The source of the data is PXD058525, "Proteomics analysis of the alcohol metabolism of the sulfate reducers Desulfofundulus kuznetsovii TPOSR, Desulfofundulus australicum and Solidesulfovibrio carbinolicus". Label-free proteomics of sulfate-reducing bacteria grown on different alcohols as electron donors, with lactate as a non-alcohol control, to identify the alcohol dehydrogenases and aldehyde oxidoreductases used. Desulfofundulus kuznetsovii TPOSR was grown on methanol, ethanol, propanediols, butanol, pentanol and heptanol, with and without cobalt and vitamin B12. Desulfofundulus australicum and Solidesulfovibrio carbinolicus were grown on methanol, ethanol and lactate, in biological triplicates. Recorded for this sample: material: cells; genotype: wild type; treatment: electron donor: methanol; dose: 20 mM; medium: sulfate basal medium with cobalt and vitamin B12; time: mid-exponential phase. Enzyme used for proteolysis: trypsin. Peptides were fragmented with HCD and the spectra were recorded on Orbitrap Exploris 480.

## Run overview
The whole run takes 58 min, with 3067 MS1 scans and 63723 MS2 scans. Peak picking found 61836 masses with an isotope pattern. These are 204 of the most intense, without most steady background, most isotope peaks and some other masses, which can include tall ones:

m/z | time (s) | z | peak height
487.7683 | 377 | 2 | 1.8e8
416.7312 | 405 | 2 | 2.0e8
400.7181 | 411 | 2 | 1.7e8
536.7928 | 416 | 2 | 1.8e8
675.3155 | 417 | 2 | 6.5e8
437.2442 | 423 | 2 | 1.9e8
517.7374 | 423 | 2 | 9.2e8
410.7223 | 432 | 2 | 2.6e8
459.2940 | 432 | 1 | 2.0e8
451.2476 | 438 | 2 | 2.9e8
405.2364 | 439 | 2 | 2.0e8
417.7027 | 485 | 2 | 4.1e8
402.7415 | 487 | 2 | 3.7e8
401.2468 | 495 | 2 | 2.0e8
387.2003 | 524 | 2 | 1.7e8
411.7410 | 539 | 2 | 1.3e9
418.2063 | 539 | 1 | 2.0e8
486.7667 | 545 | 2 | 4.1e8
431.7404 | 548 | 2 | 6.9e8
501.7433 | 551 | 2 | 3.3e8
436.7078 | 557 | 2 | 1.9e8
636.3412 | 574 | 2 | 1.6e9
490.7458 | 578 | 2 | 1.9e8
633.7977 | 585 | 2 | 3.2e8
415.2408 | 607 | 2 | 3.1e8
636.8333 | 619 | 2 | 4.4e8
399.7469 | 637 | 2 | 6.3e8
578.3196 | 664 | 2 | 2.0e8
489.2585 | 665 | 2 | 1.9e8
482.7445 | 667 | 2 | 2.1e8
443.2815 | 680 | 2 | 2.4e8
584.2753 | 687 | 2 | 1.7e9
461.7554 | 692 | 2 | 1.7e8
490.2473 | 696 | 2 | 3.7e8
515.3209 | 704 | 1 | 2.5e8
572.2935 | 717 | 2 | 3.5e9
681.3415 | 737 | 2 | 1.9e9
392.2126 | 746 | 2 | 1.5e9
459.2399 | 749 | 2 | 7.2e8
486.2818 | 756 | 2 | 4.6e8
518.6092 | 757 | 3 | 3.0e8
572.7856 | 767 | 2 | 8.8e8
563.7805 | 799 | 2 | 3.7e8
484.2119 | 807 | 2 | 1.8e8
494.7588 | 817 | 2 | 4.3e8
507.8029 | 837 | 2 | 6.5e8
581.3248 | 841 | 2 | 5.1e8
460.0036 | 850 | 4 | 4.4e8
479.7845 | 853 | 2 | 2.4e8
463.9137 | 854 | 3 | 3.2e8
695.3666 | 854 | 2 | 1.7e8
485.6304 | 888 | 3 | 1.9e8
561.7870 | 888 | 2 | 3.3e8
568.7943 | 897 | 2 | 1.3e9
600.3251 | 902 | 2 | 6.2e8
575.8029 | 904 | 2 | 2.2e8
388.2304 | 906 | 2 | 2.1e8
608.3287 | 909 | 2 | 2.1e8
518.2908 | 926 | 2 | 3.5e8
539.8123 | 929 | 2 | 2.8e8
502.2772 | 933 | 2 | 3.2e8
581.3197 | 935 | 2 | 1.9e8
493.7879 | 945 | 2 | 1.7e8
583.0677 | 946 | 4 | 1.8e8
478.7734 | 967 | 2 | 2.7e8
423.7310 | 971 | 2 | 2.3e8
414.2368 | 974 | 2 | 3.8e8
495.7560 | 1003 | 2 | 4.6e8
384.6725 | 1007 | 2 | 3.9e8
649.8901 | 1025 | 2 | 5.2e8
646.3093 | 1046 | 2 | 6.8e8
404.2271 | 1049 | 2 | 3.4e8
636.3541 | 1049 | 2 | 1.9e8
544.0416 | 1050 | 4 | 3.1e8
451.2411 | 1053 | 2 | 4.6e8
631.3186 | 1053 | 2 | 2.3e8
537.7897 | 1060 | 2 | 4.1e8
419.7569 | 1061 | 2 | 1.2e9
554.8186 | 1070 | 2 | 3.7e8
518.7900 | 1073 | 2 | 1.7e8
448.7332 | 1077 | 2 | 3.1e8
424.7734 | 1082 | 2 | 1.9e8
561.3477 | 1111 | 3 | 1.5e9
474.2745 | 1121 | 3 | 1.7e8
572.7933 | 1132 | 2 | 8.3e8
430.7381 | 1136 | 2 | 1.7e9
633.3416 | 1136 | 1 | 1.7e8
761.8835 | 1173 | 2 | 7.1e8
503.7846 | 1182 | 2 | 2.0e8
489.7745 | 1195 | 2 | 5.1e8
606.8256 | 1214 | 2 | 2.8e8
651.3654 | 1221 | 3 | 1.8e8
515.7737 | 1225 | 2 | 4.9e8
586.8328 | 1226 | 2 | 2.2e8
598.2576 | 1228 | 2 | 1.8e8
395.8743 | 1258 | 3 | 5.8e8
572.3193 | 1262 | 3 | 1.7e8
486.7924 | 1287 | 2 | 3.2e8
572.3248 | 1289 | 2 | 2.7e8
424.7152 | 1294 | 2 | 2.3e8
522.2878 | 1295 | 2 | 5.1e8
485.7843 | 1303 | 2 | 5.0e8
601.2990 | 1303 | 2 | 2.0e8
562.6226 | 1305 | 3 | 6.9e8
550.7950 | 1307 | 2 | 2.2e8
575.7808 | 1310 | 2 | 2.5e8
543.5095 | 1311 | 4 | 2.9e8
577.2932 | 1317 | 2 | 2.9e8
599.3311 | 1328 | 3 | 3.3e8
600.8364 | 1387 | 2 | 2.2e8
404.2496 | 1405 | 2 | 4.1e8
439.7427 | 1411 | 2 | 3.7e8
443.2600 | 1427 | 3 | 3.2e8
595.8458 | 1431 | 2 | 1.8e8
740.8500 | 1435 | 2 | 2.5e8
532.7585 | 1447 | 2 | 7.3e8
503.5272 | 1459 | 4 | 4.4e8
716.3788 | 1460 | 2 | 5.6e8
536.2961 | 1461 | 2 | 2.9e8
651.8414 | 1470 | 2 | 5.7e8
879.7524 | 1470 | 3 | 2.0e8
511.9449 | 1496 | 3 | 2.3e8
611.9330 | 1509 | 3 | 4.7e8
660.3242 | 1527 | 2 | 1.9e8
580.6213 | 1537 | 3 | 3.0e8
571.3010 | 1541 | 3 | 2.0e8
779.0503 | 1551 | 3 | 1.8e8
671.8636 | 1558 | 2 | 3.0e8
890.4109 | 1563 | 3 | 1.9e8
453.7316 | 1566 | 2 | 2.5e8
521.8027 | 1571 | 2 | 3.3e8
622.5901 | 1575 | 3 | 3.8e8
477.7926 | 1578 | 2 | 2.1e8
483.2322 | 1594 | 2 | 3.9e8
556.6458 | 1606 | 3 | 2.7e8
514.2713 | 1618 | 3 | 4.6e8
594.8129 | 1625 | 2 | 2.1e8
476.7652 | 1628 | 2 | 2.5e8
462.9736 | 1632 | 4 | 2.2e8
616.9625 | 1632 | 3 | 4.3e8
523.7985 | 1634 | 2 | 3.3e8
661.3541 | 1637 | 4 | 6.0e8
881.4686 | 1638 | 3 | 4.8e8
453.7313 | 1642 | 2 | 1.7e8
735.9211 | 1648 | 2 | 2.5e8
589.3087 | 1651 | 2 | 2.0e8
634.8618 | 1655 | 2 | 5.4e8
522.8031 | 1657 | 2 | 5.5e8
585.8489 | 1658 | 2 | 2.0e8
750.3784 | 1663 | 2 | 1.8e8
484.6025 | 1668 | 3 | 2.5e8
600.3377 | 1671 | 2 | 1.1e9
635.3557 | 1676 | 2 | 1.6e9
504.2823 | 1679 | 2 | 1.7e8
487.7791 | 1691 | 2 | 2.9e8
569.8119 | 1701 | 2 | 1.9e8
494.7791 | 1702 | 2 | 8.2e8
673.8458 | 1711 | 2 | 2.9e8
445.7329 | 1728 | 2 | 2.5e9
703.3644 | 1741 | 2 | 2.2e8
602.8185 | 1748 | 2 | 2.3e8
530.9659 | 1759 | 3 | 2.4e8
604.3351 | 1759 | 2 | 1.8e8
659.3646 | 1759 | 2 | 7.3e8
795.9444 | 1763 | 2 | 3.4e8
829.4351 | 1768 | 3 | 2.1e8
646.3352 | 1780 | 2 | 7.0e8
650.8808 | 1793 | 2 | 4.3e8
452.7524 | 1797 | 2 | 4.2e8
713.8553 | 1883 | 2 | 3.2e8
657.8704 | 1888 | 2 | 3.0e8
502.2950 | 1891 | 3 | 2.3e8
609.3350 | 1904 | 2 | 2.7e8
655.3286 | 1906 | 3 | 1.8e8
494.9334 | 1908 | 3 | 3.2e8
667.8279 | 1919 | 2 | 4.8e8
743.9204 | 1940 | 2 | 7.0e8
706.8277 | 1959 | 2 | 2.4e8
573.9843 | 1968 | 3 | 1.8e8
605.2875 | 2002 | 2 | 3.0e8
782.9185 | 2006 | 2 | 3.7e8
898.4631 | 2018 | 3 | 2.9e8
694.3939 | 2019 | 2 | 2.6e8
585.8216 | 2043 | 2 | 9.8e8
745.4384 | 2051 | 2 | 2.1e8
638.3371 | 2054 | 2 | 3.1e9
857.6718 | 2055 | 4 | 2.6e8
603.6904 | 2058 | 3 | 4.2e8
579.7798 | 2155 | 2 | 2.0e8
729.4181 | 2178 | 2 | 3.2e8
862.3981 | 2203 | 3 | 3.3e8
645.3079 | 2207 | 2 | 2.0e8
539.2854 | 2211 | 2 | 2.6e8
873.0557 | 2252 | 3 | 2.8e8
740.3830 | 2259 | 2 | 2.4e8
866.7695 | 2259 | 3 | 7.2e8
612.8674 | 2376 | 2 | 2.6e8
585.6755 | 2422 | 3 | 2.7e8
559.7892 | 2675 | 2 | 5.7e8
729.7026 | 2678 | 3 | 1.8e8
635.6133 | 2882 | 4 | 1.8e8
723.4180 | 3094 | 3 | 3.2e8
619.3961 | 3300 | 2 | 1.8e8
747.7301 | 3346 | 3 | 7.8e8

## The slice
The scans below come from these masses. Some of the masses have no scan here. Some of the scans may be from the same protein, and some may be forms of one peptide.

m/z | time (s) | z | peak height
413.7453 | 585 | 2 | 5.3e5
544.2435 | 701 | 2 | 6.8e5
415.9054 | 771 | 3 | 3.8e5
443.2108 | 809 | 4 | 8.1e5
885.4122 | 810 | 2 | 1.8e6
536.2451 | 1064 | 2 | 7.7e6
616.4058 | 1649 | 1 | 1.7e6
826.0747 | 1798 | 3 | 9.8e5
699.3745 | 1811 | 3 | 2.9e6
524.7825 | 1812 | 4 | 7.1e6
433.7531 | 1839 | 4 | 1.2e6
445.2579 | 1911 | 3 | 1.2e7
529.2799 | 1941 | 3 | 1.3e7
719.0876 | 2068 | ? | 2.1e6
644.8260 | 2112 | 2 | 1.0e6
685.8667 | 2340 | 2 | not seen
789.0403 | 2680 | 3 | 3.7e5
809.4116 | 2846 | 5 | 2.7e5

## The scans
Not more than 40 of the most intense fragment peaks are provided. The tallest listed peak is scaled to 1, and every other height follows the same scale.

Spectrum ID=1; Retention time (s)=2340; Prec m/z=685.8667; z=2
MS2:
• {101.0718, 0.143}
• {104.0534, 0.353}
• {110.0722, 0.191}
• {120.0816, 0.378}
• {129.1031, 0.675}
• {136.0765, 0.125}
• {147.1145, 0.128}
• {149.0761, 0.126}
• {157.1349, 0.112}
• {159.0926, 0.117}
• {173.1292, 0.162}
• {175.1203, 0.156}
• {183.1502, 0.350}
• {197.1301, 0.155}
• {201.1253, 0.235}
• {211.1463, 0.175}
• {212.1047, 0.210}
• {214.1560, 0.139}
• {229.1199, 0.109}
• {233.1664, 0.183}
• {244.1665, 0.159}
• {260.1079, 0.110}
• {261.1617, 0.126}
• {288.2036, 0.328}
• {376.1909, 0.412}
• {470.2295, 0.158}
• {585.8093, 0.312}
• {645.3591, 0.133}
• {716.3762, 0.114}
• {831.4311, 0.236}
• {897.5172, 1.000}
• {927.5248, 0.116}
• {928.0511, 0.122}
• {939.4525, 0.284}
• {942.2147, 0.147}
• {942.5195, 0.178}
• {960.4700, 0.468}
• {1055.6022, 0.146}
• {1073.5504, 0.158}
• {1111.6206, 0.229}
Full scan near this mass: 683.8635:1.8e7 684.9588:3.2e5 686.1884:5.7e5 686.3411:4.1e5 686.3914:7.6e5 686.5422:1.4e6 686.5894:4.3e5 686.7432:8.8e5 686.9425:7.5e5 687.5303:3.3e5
Sequence: LSPIEDAIEDIR (99%)
Peak assignments:
a2+: 173.1292
y1+: 175.1203
b2+: 201.1253
y2+: 288.2036
y10++: 585.8093
y5+: 645.3591
y7+: 831.4311
y8+: 960.4700
y9+: 1073.5504

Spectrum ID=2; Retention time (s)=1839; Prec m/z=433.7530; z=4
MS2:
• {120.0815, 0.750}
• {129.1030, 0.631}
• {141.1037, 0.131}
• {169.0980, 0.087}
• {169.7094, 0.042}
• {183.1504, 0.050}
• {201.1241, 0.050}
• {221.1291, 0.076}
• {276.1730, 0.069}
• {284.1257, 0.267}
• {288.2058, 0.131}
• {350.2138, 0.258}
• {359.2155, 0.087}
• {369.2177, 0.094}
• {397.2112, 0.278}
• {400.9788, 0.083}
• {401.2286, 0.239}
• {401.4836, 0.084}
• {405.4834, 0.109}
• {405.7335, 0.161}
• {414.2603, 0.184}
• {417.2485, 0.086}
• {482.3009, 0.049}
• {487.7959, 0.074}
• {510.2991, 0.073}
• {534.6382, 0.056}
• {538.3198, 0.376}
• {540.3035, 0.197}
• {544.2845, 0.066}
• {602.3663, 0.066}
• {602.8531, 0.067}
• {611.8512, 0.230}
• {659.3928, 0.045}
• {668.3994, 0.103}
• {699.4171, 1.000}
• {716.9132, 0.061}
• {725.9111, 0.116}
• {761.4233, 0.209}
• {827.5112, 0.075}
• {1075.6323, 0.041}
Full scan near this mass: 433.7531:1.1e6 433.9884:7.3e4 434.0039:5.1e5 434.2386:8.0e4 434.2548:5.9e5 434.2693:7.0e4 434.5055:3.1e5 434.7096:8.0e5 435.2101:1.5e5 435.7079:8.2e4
Sequence: LPADLFTFKPGKELR (99%)
Peak assignments:
immonium F: 120.0815
int PA-CO: 141.1037
int PA: 169.0980
a2+: 183.1504
int FK: 276.1730
int PAD: 284.1257
y2+: 288.2058
y6++: 350.2138
y9+++: 359.2155
a4+: 369.2177
b4+: 397.2112
y14++++: 405.4834
y14++++ isotope: 405.7335
y7++: 414.2603
y3+: 417.2485
a5+: 482.3009
y8++: 487.7959
b5+: 510.2991
y9++: 538.3198
y14+++: 540.3035
y5+: 602.3663
y10-H2O++: 602.8531
y10++: 611.8512
y11-H2O++: 659.3928
y11++: 668.3994
y6+: 699.4171
y12-H2O++: 716.9132
y12++: 725.9111
y13++: 761.4233
y7+: 827.5112
y9+: 1075.6323

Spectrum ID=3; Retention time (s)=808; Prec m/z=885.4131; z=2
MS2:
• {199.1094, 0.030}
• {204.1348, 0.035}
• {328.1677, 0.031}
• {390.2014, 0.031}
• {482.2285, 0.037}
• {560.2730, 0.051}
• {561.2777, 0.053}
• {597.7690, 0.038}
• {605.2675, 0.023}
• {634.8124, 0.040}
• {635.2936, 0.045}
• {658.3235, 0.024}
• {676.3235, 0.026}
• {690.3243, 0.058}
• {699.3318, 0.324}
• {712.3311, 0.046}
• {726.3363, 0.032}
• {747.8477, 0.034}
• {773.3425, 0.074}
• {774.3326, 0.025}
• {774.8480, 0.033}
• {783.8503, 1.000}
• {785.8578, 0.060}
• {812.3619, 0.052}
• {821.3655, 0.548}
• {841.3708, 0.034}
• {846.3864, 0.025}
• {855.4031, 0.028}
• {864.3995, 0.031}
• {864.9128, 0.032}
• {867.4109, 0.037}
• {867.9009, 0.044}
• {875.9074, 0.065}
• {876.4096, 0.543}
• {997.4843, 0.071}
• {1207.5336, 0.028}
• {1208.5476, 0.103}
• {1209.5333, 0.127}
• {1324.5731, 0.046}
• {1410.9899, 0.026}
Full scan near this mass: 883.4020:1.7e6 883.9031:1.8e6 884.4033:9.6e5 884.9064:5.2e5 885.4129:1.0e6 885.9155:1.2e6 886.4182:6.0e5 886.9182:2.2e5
Sequence: VTGDERDREMVYDGK (99%)
Peak assignments:
y2+: 204.1348
y4+: 482.2285
y10++: 634.8124
b6+: 658.3235
y11-H2O++: 690.3243
y11++: 699.3318
y6+: 712.3311
b12++: 726.3363
y12-H2O++: 747.8477
b7+: 773.3425
b13-H2O++: 774.8480
b13++: 783.8503
b14++: 812.3619
y7+: 841.3708
precursor-H2O++: 876.4096
y8+: 997.4843

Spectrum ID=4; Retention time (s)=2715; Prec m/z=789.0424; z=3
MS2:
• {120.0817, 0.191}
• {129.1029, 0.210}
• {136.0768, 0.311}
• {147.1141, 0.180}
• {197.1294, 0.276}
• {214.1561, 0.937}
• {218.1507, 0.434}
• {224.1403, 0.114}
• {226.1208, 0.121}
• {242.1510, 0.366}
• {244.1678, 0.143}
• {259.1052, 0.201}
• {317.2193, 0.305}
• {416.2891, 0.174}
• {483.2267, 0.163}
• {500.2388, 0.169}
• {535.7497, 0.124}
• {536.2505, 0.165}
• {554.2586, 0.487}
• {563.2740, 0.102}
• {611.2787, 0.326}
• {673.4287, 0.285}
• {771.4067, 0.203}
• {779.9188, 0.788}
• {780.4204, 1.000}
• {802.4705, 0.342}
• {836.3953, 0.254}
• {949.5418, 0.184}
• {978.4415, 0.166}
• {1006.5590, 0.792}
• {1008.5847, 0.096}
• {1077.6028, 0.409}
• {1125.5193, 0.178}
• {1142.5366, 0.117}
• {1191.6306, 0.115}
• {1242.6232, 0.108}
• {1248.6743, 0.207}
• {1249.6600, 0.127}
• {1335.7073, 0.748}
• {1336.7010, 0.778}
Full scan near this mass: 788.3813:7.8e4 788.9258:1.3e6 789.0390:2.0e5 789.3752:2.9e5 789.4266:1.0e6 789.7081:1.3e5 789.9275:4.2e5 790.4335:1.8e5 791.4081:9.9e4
Sequence: HVMGWPQYAAVFSDWNMTPK (90%)
Peak assignments:
immonium F: 120.0817
y1-H2O+: 129.1029
immonium Y: 136.0768
y1+: 147.1141
y2+: 244.1678
b8++: 500.2388
b9++: 535.7497
b9++ isotope: 536.2505
y9-H2O++: 554.2586
b5+: 611.2787
b7+: 836.3953
y8+: 978.4415
y9+: 1125.5193
Probably mixed in: QISGNAGFEGSIVVAK, 2+, precursor 788.92. Ions: y2+ 218.1507, b2+ 242.1510, y3+ 317.2193, y4+ 416.2891, y7+ 673.4287, y8+ 802.4705, y9+ 949.5418, y10+ 1006.5590, y11+ 1077.6028, y13+ 1248.6743, y14+ 1335.7073

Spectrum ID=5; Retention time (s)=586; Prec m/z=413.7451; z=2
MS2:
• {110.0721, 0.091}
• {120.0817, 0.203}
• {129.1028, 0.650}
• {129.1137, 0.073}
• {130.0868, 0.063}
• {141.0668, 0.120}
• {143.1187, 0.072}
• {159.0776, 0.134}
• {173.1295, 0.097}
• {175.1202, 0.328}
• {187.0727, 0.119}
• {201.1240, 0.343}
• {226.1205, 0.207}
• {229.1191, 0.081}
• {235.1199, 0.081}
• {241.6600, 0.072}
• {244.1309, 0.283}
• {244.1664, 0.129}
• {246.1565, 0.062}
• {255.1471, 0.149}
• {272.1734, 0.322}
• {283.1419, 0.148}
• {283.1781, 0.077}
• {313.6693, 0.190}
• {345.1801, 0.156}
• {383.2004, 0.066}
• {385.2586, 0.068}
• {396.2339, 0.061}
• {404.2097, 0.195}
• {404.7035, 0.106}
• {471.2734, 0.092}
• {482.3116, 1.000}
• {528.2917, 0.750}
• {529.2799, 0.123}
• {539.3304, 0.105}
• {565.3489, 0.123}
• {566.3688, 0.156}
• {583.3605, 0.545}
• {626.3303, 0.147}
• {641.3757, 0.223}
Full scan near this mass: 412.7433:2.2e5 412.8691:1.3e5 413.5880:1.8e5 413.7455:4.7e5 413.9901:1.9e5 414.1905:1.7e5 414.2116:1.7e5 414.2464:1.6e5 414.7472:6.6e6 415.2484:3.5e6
Sequence: DKTPLPR (99%)
Peak assignments:
immonium R: 129.1137
y1+: 175.1202
b2-H2O+: 226.1205
y4++: 241.6600
b2+: 244.1309
y2-NH3+: 255.1471
y2+: 272.1734
y5-H2O++: 283.1781
b3+: 345.1801
y3+: 385.2586
y4+: 482.3116
y5-H2O+: 565.3489
y5+: 583.3605

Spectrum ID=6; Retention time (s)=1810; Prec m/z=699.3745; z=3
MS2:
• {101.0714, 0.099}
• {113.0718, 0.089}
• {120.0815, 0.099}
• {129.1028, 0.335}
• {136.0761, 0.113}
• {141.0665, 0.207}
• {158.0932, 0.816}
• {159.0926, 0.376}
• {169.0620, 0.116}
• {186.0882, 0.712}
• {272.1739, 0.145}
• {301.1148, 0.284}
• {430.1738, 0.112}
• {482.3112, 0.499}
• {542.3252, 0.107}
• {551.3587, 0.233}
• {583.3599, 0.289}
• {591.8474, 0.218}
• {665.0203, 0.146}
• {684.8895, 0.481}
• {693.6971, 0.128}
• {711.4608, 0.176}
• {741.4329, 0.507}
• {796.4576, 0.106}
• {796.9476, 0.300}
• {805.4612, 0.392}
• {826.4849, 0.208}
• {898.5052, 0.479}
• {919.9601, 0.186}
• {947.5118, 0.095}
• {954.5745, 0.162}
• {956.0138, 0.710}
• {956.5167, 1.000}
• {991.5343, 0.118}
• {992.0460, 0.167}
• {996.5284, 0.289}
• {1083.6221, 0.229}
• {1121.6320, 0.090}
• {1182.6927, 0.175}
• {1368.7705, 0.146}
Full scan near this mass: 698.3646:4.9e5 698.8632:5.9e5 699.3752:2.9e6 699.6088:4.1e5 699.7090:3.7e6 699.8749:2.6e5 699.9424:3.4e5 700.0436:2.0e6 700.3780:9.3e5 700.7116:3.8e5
Relative to scan 5, the neutral mass is about 1269.63 Da heavier. The peaks in common include that scan's y2+, y4+ and y5+.
Sequence: NADWQLWVEKDKTPLPR (99%)
Peak assignments:
immonium Q: 101.0714
a2+: 158.0932
immonium W: 159.0926
b2-NH3+: 169.0620
b2+: 186.0882
y2+: 272.1739
b3+: 301.1148
int DWQ: 430.1738
y4+: 482.3112
y5+: 583.3599
y10++: 591.8474
y11++: 684.8895
precursor-NH3+++: 693.6971
y6+: 711.4608
y12++: 741.4329
y13-H2O++: 796.4576
y13-NH3++: 796.9476
y13++: 805.4612
y7+: 826.4849
y14++: 898.5052
y15-NH3++: 947.5118
y8+: 954.5745
y15++: 956.0138
y15++ isotope: 956.5167
y16++: 991.5343
y9+: 1083.6221
y10+: 1182.6927
y11+: 1368.7705

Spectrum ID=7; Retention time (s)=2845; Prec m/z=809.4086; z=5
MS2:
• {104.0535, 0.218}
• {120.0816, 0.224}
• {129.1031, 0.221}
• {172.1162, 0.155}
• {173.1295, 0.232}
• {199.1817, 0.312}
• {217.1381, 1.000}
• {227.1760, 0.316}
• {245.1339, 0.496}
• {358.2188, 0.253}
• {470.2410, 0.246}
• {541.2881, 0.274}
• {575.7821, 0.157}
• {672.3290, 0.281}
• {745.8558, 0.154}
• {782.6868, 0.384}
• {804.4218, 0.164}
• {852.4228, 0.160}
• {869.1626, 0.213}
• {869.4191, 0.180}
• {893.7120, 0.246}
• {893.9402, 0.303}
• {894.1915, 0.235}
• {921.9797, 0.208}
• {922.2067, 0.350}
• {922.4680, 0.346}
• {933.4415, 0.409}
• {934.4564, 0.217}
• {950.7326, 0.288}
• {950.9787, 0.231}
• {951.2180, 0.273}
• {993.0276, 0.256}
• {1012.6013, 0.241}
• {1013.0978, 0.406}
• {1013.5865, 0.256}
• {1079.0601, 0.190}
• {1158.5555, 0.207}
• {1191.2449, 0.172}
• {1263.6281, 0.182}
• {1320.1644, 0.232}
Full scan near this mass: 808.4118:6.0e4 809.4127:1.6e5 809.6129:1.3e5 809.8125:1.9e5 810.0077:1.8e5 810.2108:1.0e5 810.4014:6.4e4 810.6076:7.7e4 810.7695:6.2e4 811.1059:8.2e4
Sequence: MIILVDDEDRENEGDLTVAAEKVTPEIINFMATHGR as its M+1 isotope (80%); MIILVDDEDREN(deam)EGDLTVAAEKVTPEIINFMATHGR (10%)
The extra dalton could be deamidation or an isotope peak.
Peak assignments, assuming the first:
immonium M: 104.0535
immonium F: 120.0816
a2+: 217.1381
b2+: 245.1339
b3+: 358.2188
y5+: 541.2881
y6+: 672.3290
y16++: 921.9797
y8+: 933.4415
y18++: 993.0276
y32+++: 1191.2449
b24-H2O++: 1320.1644

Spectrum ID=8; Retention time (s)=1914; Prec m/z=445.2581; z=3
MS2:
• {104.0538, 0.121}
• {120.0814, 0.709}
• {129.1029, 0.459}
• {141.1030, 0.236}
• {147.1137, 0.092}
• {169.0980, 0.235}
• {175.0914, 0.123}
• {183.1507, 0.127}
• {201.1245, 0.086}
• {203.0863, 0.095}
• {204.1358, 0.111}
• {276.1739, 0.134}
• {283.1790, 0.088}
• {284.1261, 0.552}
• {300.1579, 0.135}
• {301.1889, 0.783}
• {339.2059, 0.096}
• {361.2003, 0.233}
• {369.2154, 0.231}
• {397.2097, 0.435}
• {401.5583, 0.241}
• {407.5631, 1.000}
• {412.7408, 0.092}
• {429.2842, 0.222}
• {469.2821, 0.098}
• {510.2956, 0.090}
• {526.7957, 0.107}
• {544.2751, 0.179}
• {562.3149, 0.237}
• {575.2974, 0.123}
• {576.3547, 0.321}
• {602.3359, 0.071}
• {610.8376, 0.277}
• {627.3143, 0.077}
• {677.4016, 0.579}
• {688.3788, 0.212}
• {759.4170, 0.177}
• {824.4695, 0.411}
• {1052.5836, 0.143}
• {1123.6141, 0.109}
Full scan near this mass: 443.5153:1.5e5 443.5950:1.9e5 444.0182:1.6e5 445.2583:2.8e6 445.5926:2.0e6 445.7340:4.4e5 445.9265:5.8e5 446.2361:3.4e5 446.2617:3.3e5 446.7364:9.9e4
Compared with scan 2, this peptide measures about 398.23 Da lighter. The peaks in common include that scan's b4+ and b5+. Moved by the same mass, divided by the ion's charge: that scan's y5+ to 204.1358 (y2+ here), y6+ to 301.1889 (y3+ here), y7+ to 429.2842 (y4+ here), y9+ to 677.4016 (y6+ here), y9++ to 339.2059 (y6++ here).
Sequence: LPADLFTFKPGK (99%)
Peak assignments:
immonium F: 120.0814
y1-H2O+: 129.1029
int PA-CO: 141.1030
y1+: 147.1137
int PA: 169.0980
a2+: 183.1507
y2+: 204.1358
int FK: 276.1739
y3-H2O+: 283.1790
int PAD: 284.1261
int ADL: 300.1579
y3+: 301.1889
y6++: 339.2059
a4+: 369.2154
b4+: 397.2097
y11+++: 407.5631
y7++: 412.7408
y4+: 429.2842
y8++: 469.2821
b5+: 510.2956
y9++: 526.7957
y10++: 562.3149
y5+: 576.3547
y11++: 610.8376
y6+: 677.4016
y7+: 824.4695
y9+: 1052.5836
y10+: 1123.6141

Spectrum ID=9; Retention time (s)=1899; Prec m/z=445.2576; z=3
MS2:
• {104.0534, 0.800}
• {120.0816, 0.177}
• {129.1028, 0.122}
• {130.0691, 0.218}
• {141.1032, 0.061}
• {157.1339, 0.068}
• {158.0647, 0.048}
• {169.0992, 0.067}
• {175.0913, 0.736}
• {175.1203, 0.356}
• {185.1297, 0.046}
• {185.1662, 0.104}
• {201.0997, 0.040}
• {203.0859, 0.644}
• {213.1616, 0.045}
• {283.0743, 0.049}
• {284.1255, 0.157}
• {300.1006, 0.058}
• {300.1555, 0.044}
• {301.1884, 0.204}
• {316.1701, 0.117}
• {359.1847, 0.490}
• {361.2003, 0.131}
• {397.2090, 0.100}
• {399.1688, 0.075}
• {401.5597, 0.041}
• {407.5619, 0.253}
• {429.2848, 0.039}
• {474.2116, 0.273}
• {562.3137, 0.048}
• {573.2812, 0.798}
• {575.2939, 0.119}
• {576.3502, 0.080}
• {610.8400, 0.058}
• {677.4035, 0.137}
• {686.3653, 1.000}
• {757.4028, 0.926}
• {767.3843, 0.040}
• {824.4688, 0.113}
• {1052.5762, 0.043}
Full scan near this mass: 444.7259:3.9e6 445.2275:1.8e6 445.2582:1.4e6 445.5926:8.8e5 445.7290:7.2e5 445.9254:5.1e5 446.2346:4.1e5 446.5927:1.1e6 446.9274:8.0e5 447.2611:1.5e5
Same precursor as scan 8 and at about the same time. The peaks in common include that scan's y4+, y5+, y6+, y7+, y9+, y10++, y11++ and y11+++.
Sequence: LPADLFTFKPGK (90%)
Peak assignments:
immonium F: 120.0816
y1-H2O+: 129.1028
y3+: 301.1884
b4+: 397.2090
y11+++: 407.5619
y4+: 429.2848
y10++: 562.3137
y5+: 576.3502
y11++: 610.8400
y6+: 677.4035
y7+: 824.4688
y9+: 1052.5762

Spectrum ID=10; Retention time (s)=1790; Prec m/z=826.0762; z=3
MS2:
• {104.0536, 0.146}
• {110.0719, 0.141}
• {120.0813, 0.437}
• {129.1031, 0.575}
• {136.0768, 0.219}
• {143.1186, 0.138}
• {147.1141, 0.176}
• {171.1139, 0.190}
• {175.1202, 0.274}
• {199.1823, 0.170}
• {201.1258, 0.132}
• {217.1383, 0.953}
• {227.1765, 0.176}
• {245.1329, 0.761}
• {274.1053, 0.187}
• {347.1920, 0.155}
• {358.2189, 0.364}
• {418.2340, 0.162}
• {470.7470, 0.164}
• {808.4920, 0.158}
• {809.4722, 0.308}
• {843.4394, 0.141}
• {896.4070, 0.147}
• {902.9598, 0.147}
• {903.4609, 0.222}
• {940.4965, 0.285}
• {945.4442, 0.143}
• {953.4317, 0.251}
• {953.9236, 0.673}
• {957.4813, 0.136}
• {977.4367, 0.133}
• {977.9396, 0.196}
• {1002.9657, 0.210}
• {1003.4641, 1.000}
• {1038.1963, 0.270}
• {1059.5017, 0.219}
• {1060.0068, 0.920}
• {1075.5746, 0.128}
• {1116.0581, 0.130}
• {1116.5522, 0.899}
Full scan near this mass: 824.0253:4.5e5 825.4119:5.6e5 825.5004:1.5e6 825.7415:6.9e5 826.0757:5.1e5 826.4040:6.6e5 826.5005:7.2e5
Sequence: MIILVDDEDREN(deam)EGDLTVAAEK (45%); MIILVDDEDRENEGDLTVAAEK as its M+1 isotope (45%)
The extra dalton could be deamidation or an isotope peak.
Peak assignments, assuming the first:
immonium M: 104.0536
y1-H2O+: 129.1031
int VA-CO: 143.1186
y1+: 147.1141
int VA: 171.1139
int II-CO: 199.1823
int TV: 201.1258
a2+: 217.1383
int II: 227.1765
b2+: 245.1329
y3+: 347.1920
b3+: 358.2189
y4+: 418.2340
y16++: 896.4070
y17++: 953.9236
y18++: 1003.4641
y19++: 1060.0068
y20++: 1116.5522

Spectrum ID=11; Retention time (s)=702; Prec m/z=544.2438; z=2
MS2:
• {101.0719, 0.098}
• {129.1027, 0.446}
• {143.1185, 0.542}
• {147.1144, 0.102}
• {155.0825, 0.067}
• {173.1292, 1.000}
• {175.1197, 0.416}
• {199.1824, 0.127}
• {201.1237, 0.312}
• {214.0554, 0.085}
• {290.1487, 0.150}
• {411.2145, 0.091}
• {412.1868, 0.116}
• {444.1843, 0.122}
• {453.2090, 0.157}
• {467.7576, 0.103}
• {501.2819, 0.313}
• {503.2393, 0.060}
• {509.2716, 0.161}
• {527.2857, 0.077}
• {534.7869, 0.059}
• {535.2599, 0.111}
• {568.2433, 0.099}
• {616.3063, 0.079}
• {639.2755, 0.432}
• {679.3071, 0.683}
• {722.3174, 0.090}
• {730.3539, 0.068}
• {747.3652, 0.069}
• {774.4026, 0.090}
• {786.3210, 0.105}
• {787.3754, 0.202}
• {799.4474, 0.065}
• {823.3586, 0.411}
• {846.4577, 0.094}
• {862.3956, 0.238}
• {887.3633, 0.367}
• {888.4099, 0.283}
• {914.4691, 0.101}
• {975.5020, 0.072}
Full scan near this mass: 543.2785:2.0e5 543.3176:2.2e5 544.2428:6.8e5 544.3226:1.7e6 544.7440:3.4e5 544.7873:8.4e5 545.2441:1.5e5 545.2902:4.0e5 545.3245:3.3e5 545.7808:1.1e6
Sequence: TVTM(ox)ADYDR (99%)
Peak assignments:
a2+: 173.1292
y1+: 175.1197
b2+: 201.1237
y2+: 290.1487
y7-CH4SO++: 412.1868
y7++: 444.1843
y3+: 453.2090
y4+: 568.2433
y5+: 639.2755
y6-CH4SO+: 722.3174
y6+: 786.3210
y7-CH4SO+: 823.3586
y7+: 887.3633

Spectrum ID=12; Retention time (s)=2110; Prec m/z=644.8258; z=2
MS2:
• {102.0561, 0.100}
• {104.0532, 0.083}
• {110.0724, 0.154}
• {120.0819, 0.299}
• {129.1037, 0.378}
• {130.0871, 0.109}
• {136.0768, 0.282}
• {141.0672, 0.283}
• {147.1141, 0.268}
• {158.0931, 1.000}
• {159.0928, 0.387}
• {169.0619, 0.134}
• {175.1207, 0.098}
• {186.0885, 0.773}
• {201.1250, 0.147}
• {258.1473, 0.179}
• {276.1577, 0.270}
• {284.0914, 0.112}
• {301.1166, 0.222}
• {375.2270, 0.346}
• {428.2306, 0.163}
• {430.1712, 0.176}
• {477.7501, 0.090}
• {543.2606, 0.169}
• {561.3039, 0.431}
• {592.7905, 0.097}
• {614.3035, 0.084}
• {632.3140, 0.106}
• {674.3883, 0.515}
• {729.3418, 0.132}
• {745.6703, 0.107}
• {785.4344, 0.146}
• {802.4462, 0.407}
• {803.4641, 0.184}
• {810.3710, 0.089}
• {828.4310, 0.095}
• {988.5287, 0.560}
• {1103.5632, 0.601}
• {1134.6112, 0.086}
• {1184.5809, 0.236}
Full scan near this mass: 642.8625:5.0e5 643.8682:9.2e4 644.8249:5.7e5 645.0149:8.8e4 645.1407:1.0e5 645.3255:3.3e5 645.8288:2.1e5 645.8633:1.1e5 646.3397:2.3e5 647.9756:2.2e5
Against scan 6, this peptide measures about 807.46 Da lighter. Shared peaks include that scan's b2+ and b3+. Shifted by that mass: scan 6's y8+ to 147.1141 (y1+ here), y9+ to 276.1577 (y2+ here), y10+ to 375.2270 (y3+ here), y11+ to 561.3039 (y4+ here).
Sequence: NADWQLWVEK (99%)
Peak assignments:
immonium E: 102.0561
y1-H2O+: 129.1037
y1-NH3+: 130.0871
y1+: 147.1141
a2+: 158.0931
immonium W: 159.0928
b2-NH3+: 169.0619
b2+: 186.0885
y2-H2O+: 258.1473
y2+: 276.1577
b3-NH3+: 284.0914
b3+: 301.1166
y3+: 375.2270
int WQL: 428.2306
int DWQL: 543.2606
y4+: 561.3039
y5+: 674.3883
y6-NH3+: 785.4344
y6+: 802.4462
y7+: 988.5287
y8+: 1103.5632

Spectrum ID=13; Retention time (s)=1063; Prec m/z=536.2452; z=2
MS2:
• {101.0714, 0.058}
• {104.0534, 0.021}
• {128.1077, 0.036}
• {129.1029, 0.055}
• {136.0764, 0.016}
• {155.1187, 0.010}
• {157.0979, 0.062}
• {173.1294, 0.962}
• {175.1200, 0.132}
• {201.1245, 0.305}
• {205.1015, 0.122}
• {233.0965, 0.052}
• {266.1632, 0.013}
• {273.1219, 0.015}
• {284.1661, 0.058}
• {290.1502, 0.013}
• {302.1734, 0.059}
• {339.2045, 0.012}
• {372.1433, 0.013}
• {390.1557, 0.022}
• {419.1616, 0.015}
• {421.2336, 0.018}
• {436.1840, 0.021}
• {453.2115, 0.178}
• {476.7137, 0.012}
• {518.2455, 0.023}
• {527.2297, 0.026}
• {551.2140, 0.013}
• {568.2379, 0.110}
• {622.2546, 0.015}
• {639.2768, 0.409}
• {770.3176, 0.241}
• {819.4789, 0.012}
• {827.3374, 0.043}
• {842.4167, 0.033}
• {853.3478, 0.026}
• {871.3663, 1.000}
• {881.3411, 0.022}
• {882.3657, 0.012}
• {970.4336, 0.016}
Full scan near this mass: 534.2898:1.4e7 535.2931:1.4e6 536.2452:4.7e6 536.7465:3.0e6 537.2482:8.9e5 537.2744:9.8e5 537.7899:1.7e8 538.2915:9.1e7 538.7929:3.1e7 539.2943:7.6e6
Relative to scan 11, this peptide measures about 16.00 Da lighter. Recurring here: scan 11's b2+, y1+, y2+, y3+, y4+ and y5+. Shifted by that mass, divided by the ion's charge: scan 11's y6+ to 770.3176, y7+ to 871.3663, y7++ to 436.1840.
Sequence: TVTMADYDR (99%)
Peak assignments:
immonium M: 104.0534
immonium Y: 136.0764
a2+: 173.1294
y1+: 175.1200
b2+: 201.1245
int TM-CO: 205.1015
int TM: 233.0965
y2-NH3+: 273.1219
y2+: 290.1502
b3+: 302.1734
int TMAD: 419.1616
y7++: 436.1840
y3+: 453.2115
y8-H2O++: 476.7137
y4-NH3+: 551.2140
y4+: 568.2379
y5-NH3+: 622.2546
y5+: 639.2768
y6+: 770.3176
y7-H2O+: 853.3478
y7+: 871.3663
y8+: 970.4336

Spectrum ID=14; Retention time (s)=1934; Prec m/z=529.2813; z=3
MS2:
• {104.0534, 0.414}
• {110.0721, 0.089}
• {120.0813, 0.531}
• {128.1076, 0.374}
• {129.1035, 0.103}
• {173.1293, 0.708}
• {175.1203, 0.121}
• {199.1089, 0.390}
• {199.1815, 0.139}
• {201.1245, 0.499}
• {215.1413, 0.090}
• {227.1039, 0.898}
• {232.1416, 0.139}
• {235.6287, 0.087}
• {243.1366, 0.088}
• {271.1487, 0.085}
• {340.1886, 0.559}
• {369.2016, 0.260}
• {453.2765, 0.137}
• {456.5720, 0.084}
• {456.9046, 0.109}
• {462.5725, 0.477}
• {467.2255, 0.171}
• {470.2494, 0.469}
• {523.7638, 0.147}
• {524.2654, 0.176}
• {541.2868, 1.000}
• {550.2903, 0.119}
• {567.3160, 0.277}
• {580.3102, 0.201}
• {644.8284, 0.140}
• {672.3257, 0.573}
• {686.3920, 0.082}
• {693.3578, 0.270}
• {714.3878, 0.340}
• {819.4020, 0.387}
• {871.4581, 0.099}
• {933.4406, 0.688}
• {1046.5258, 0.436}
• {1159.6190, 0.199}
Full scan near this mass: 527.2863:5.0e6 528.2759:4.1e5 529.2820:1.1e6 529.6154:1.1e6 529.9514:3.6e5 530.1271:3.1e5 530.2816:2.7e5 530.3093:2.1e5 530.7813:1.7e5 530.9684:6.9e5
Sequence: VTPEIINFMATHGR (99%)
Peak assignments:
immonium M: 104.0534
immonium H: 110.0721
immonium F: 120.0813
a2+: 173.1293
y1+: 175.1203
int TP: 199.1089
b2+: 201.1245
int EI-CO: 215.1413
int PE: 227.1039
y2+: 232.1416
y4++: 235.6287
int EI: 243.1366
y5++: 271.1487
int PEI: 340.1886
y3+: 369.2016
int PEII: 453.2765
y12+++: 462.5725
y8++: 467.2255
y4+: 470.2494
y9++: 523.7638
y5-NH3+: 524.2654
y5+: 541.2868
int PEIIN: 567.3160
y10++: 580.3102
y11++: 644.8284
y6+: 672.3257
y12++: 693.3578
int PEIINF: 714.3878
y7+: 819.4020
y8+: 933.4406
y9+: 1046.5258
y10+: 1159.6190

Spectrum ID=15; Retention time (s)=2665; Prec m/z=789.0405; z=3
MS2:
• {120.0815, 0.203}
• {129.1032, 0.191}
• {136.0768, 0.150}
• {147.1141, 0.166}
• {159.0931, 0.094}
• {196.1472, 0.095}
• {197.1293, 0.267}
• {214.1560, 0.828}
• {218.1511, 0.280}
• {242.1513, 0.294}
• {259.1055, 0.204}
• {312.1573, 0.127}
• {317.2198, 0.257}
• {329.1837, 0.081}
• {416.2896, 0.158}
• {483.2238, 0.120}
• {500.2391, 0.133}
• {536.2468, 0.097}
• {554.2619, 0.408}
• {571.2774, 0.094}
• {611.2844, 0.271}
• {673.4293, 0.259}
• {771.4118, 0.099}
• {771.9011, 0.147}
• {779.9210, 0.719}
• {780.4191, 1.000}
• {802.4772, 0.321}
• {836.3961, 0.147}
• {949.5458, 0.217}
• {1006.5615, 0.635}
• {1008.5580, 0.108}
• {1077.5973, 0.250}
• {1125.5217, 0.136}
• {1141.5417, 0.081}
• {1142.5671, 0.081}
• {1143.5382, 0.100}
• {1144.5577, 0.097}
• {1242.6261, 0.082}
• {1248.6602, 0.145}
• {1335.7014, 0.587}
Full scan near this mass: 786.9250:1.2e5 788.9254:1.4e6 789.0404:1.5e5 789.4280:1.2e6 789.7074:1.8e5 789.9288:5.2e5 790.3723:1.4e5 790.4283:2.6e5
Same precursor as scan 4. Recurring here: scan 4's b5+, b7+, b8++, y1+ and y9+.
Sequence: HVMGWPQYAAVFSDWNMTPK (90%)
Peak assignments:
immonium F: 120.0815
y1-H2O+: 129.1032
immonium Y: 136.0768
y1+: 147.1141
immonium W: 159.0931
b8++: 500.2391
y9-H2O++: 554.2619
b10++: 571.2774
b5+: 611.2844
b7+: 836.3961
y9+: 1125.5217
b10+: 1141.5417
Probably mixed in: QISGNAGFEGSIVVAK, 2+, precursor 788.92. Ions: y2+ 218.1511, b2+ 242.1513, y4+ 416.2896, y7+ 673.4293, y8+ 802.4772, y9+ 949.5458, y14+ 1335.7014

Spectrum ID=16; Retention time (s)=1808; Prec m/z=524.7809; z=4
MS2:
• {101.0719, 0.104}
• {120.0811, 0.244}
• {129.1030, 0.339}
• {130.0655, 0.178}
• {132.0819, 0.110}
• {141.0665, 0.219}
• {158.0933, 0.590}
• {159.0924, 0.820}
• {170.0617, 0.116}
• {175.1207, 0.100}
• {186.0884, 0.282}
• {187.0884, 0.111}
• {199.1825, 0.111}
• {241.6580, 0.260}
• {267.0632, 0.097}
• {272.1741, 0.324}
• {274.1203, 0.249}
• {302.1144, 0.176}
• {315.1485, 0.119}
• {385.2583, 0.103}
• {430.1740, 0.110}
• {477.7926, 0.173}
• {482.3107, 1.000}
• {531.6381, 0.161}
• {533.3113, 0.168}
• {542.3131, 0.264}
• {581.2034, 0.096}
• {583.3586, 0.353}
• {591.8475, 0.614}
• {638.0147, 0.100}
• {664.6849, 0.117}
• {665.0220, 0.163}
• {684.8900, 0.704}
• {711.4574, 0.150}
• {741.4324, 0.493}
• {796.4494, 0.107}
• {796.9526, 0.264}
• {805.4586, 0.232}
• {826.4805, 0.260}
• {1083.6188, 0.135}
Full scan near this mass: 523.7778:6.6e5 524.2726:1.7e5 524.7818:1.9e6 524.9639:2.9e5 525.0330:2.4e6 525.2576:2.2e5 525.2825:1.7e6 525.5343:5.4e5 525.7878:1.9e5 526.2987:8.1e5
Same neutral mass as scan 6, in a different charge state and at about the same time. Recurring here: scan 6's y5+, y6+, y7+, y9+, y10++, y11++, y12++ and y13++.
Sequence: NADWQLWVEKDKTPLPR (99%)
Peak assignments:
immonium Q: 101.0719
a2+: 158.0933
immonium W: 159.0924
y1+: 175.1207
b2+: 186.0884
y4++: 241.6580
y2+: 272.1741
int DW-CO: 274.1203
int DW: 302.1144
int WQ: 315.1485
y3+: 385.2583
int DWQ: 430.1740
y8++: 477.7926
y4+: 482.3107
y9-H2O++: 533.3113
y9++: 542.3131
y5+: 583.3586
y10++: 591.8475
y11++: 684.8900
y6+: 711.4574
y12++: 741.4324
y13-H2O++: 796.4494
y13-NH3++: 796.9526
y13++: 805.4586
y7+: 826.4805
y9+: 1083.6188

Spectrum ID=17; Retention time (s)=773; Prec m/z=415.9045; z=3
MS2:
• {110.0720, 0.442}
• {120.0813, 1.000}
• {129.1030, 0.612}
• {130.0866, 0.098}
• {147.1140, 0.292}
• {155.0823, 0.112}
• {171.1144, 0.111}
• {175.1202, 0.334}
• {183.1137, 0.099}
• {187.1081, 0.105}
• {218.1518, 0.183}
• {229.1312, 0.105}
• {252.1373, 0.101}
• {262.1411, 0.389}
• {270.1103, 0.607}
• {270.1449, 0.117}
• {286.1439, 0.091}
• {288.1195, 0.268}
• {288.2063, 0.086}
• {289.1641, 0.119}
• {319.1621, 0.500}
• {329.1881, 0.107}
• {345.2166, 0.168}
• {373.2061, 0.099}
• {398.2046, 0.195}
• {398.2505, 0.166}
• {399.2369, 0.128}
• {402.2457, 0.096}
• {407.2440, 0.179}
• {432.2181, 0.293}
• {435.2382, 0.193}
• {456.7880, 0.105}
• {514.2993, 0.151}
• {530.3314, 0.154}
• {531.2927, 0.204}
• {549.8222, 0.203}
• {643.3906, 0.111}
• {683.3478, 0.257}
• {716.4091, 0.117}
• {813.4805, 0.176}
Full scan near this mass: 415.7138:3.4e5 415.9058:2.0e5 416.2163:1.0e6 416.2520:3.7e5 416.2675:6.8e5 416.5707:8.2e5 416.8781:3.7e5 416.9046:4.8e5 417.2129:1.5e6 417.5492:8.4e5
Sequence: FADVAVKRPDK (90%)
Peak assignments:
immonium F: 120.0813
y1-H2O+: 129.1030
y1-NH3+: 130.0866
y1+: 147.1140
y2+: 262.1411
y7-H2O++: 398.2505
y7++: 407.2440
y8++: 456.7880
y9++: 514.2993
y10++: 549.8222
y5+: 643.3906
y7+: 813.4805
Probably mixed in: HPVTPWGKPTK, 3+, precursor 416.57. Ions: y3+ 345.2166, b4+ 435.2382, y5+ 530.3314, y6+ 716.4091

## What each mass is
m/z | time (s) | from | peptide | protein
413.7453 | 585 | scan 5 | DKTPLPR | DUF2092 domain-containing protein (A0A4V0YQN3)
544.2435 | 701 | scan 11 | TVTM(ox)ADYDR | DUF2092 domain-containing protein (A0A4V0YQN3)
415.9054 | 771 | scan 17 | FADVAVKRPDK | DUF2092 domain-containing protein (A0A4V0YQN3)
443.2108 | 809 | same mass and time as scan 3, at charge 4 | VTGDERDREMVYDGK | DUF2092 domain-containing protein (A0A4V0YQN3)
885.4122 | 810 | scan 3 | VTGDERDREMVYDGK | DUF2092 domain-containing protein (A0A4V0YQN3)
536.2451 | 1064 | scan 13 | TVTMADYDR | DUF2092 domain-containing protein (A0A4V0YQN3)
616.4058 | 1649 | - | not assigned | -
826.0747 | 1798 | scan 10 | MIILVDDEDREN(deam)EGDLTVAAEK (uncertain) | ribBA
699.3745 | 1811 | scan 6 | NADWQLWVEKDKTPLPR | DUF2092 domain-containing protein (A0A4V0YQN3)
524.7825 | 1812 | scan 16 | NADWQLWVEKDKTPLPR | DUF2092 domain-containing protein (A0A4V0YQN3)
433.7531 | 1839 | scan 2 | LPADLFTFKPGKELR | DUF2092 domain-containing protein (A0A4V0YQN3)
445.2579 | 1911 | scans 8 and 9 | LPADLFTFKPGK | DUF2092 domain-containing protein (A0A4V0YQN3)
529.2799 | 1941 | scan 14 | VTPEIINFMATHGR | ribBA
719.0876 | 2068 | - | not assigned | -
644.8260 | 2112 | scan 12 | NADWQLWVEK | DUF2092 domain-containing protein (A0A4V0YQN3)
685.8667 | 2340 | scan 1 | LSPIEDAIEDIR | ribBA
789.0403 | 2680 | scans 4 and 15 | HVMGWPQYAAVFSDWNMTPK | DUF2092 domain-containing protein (A0A4V0YQN3)
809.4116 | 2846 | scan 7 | MIILVDDEDRENEGDLTVAAEKVTPEIINFMATHGR as its M+1 isotope (uncertain) | ribBA

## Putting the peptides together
- Scans 1, 7, 10 and 14: 4 peptides of Riboflavin biosynthesis protein RibBA (ribBA, A0A4P6HU99, Solidesulfovibrio carbinolicus). These scans cover residues 3-14 and 18-53 of its 409 residues.
- Scans 2, 3, 4, 5, 6, 8, 9, 11, 12, 13, 15, 16 and 17: 9 peptides of DUF2092 domain-containing protein (C3Y92_06470, A0A4V0YQN3, Solidesulfovibrio carbinolicus). These scans cover residues 99-109, 114-137, 207-223 and 231-265 of its 284 residues.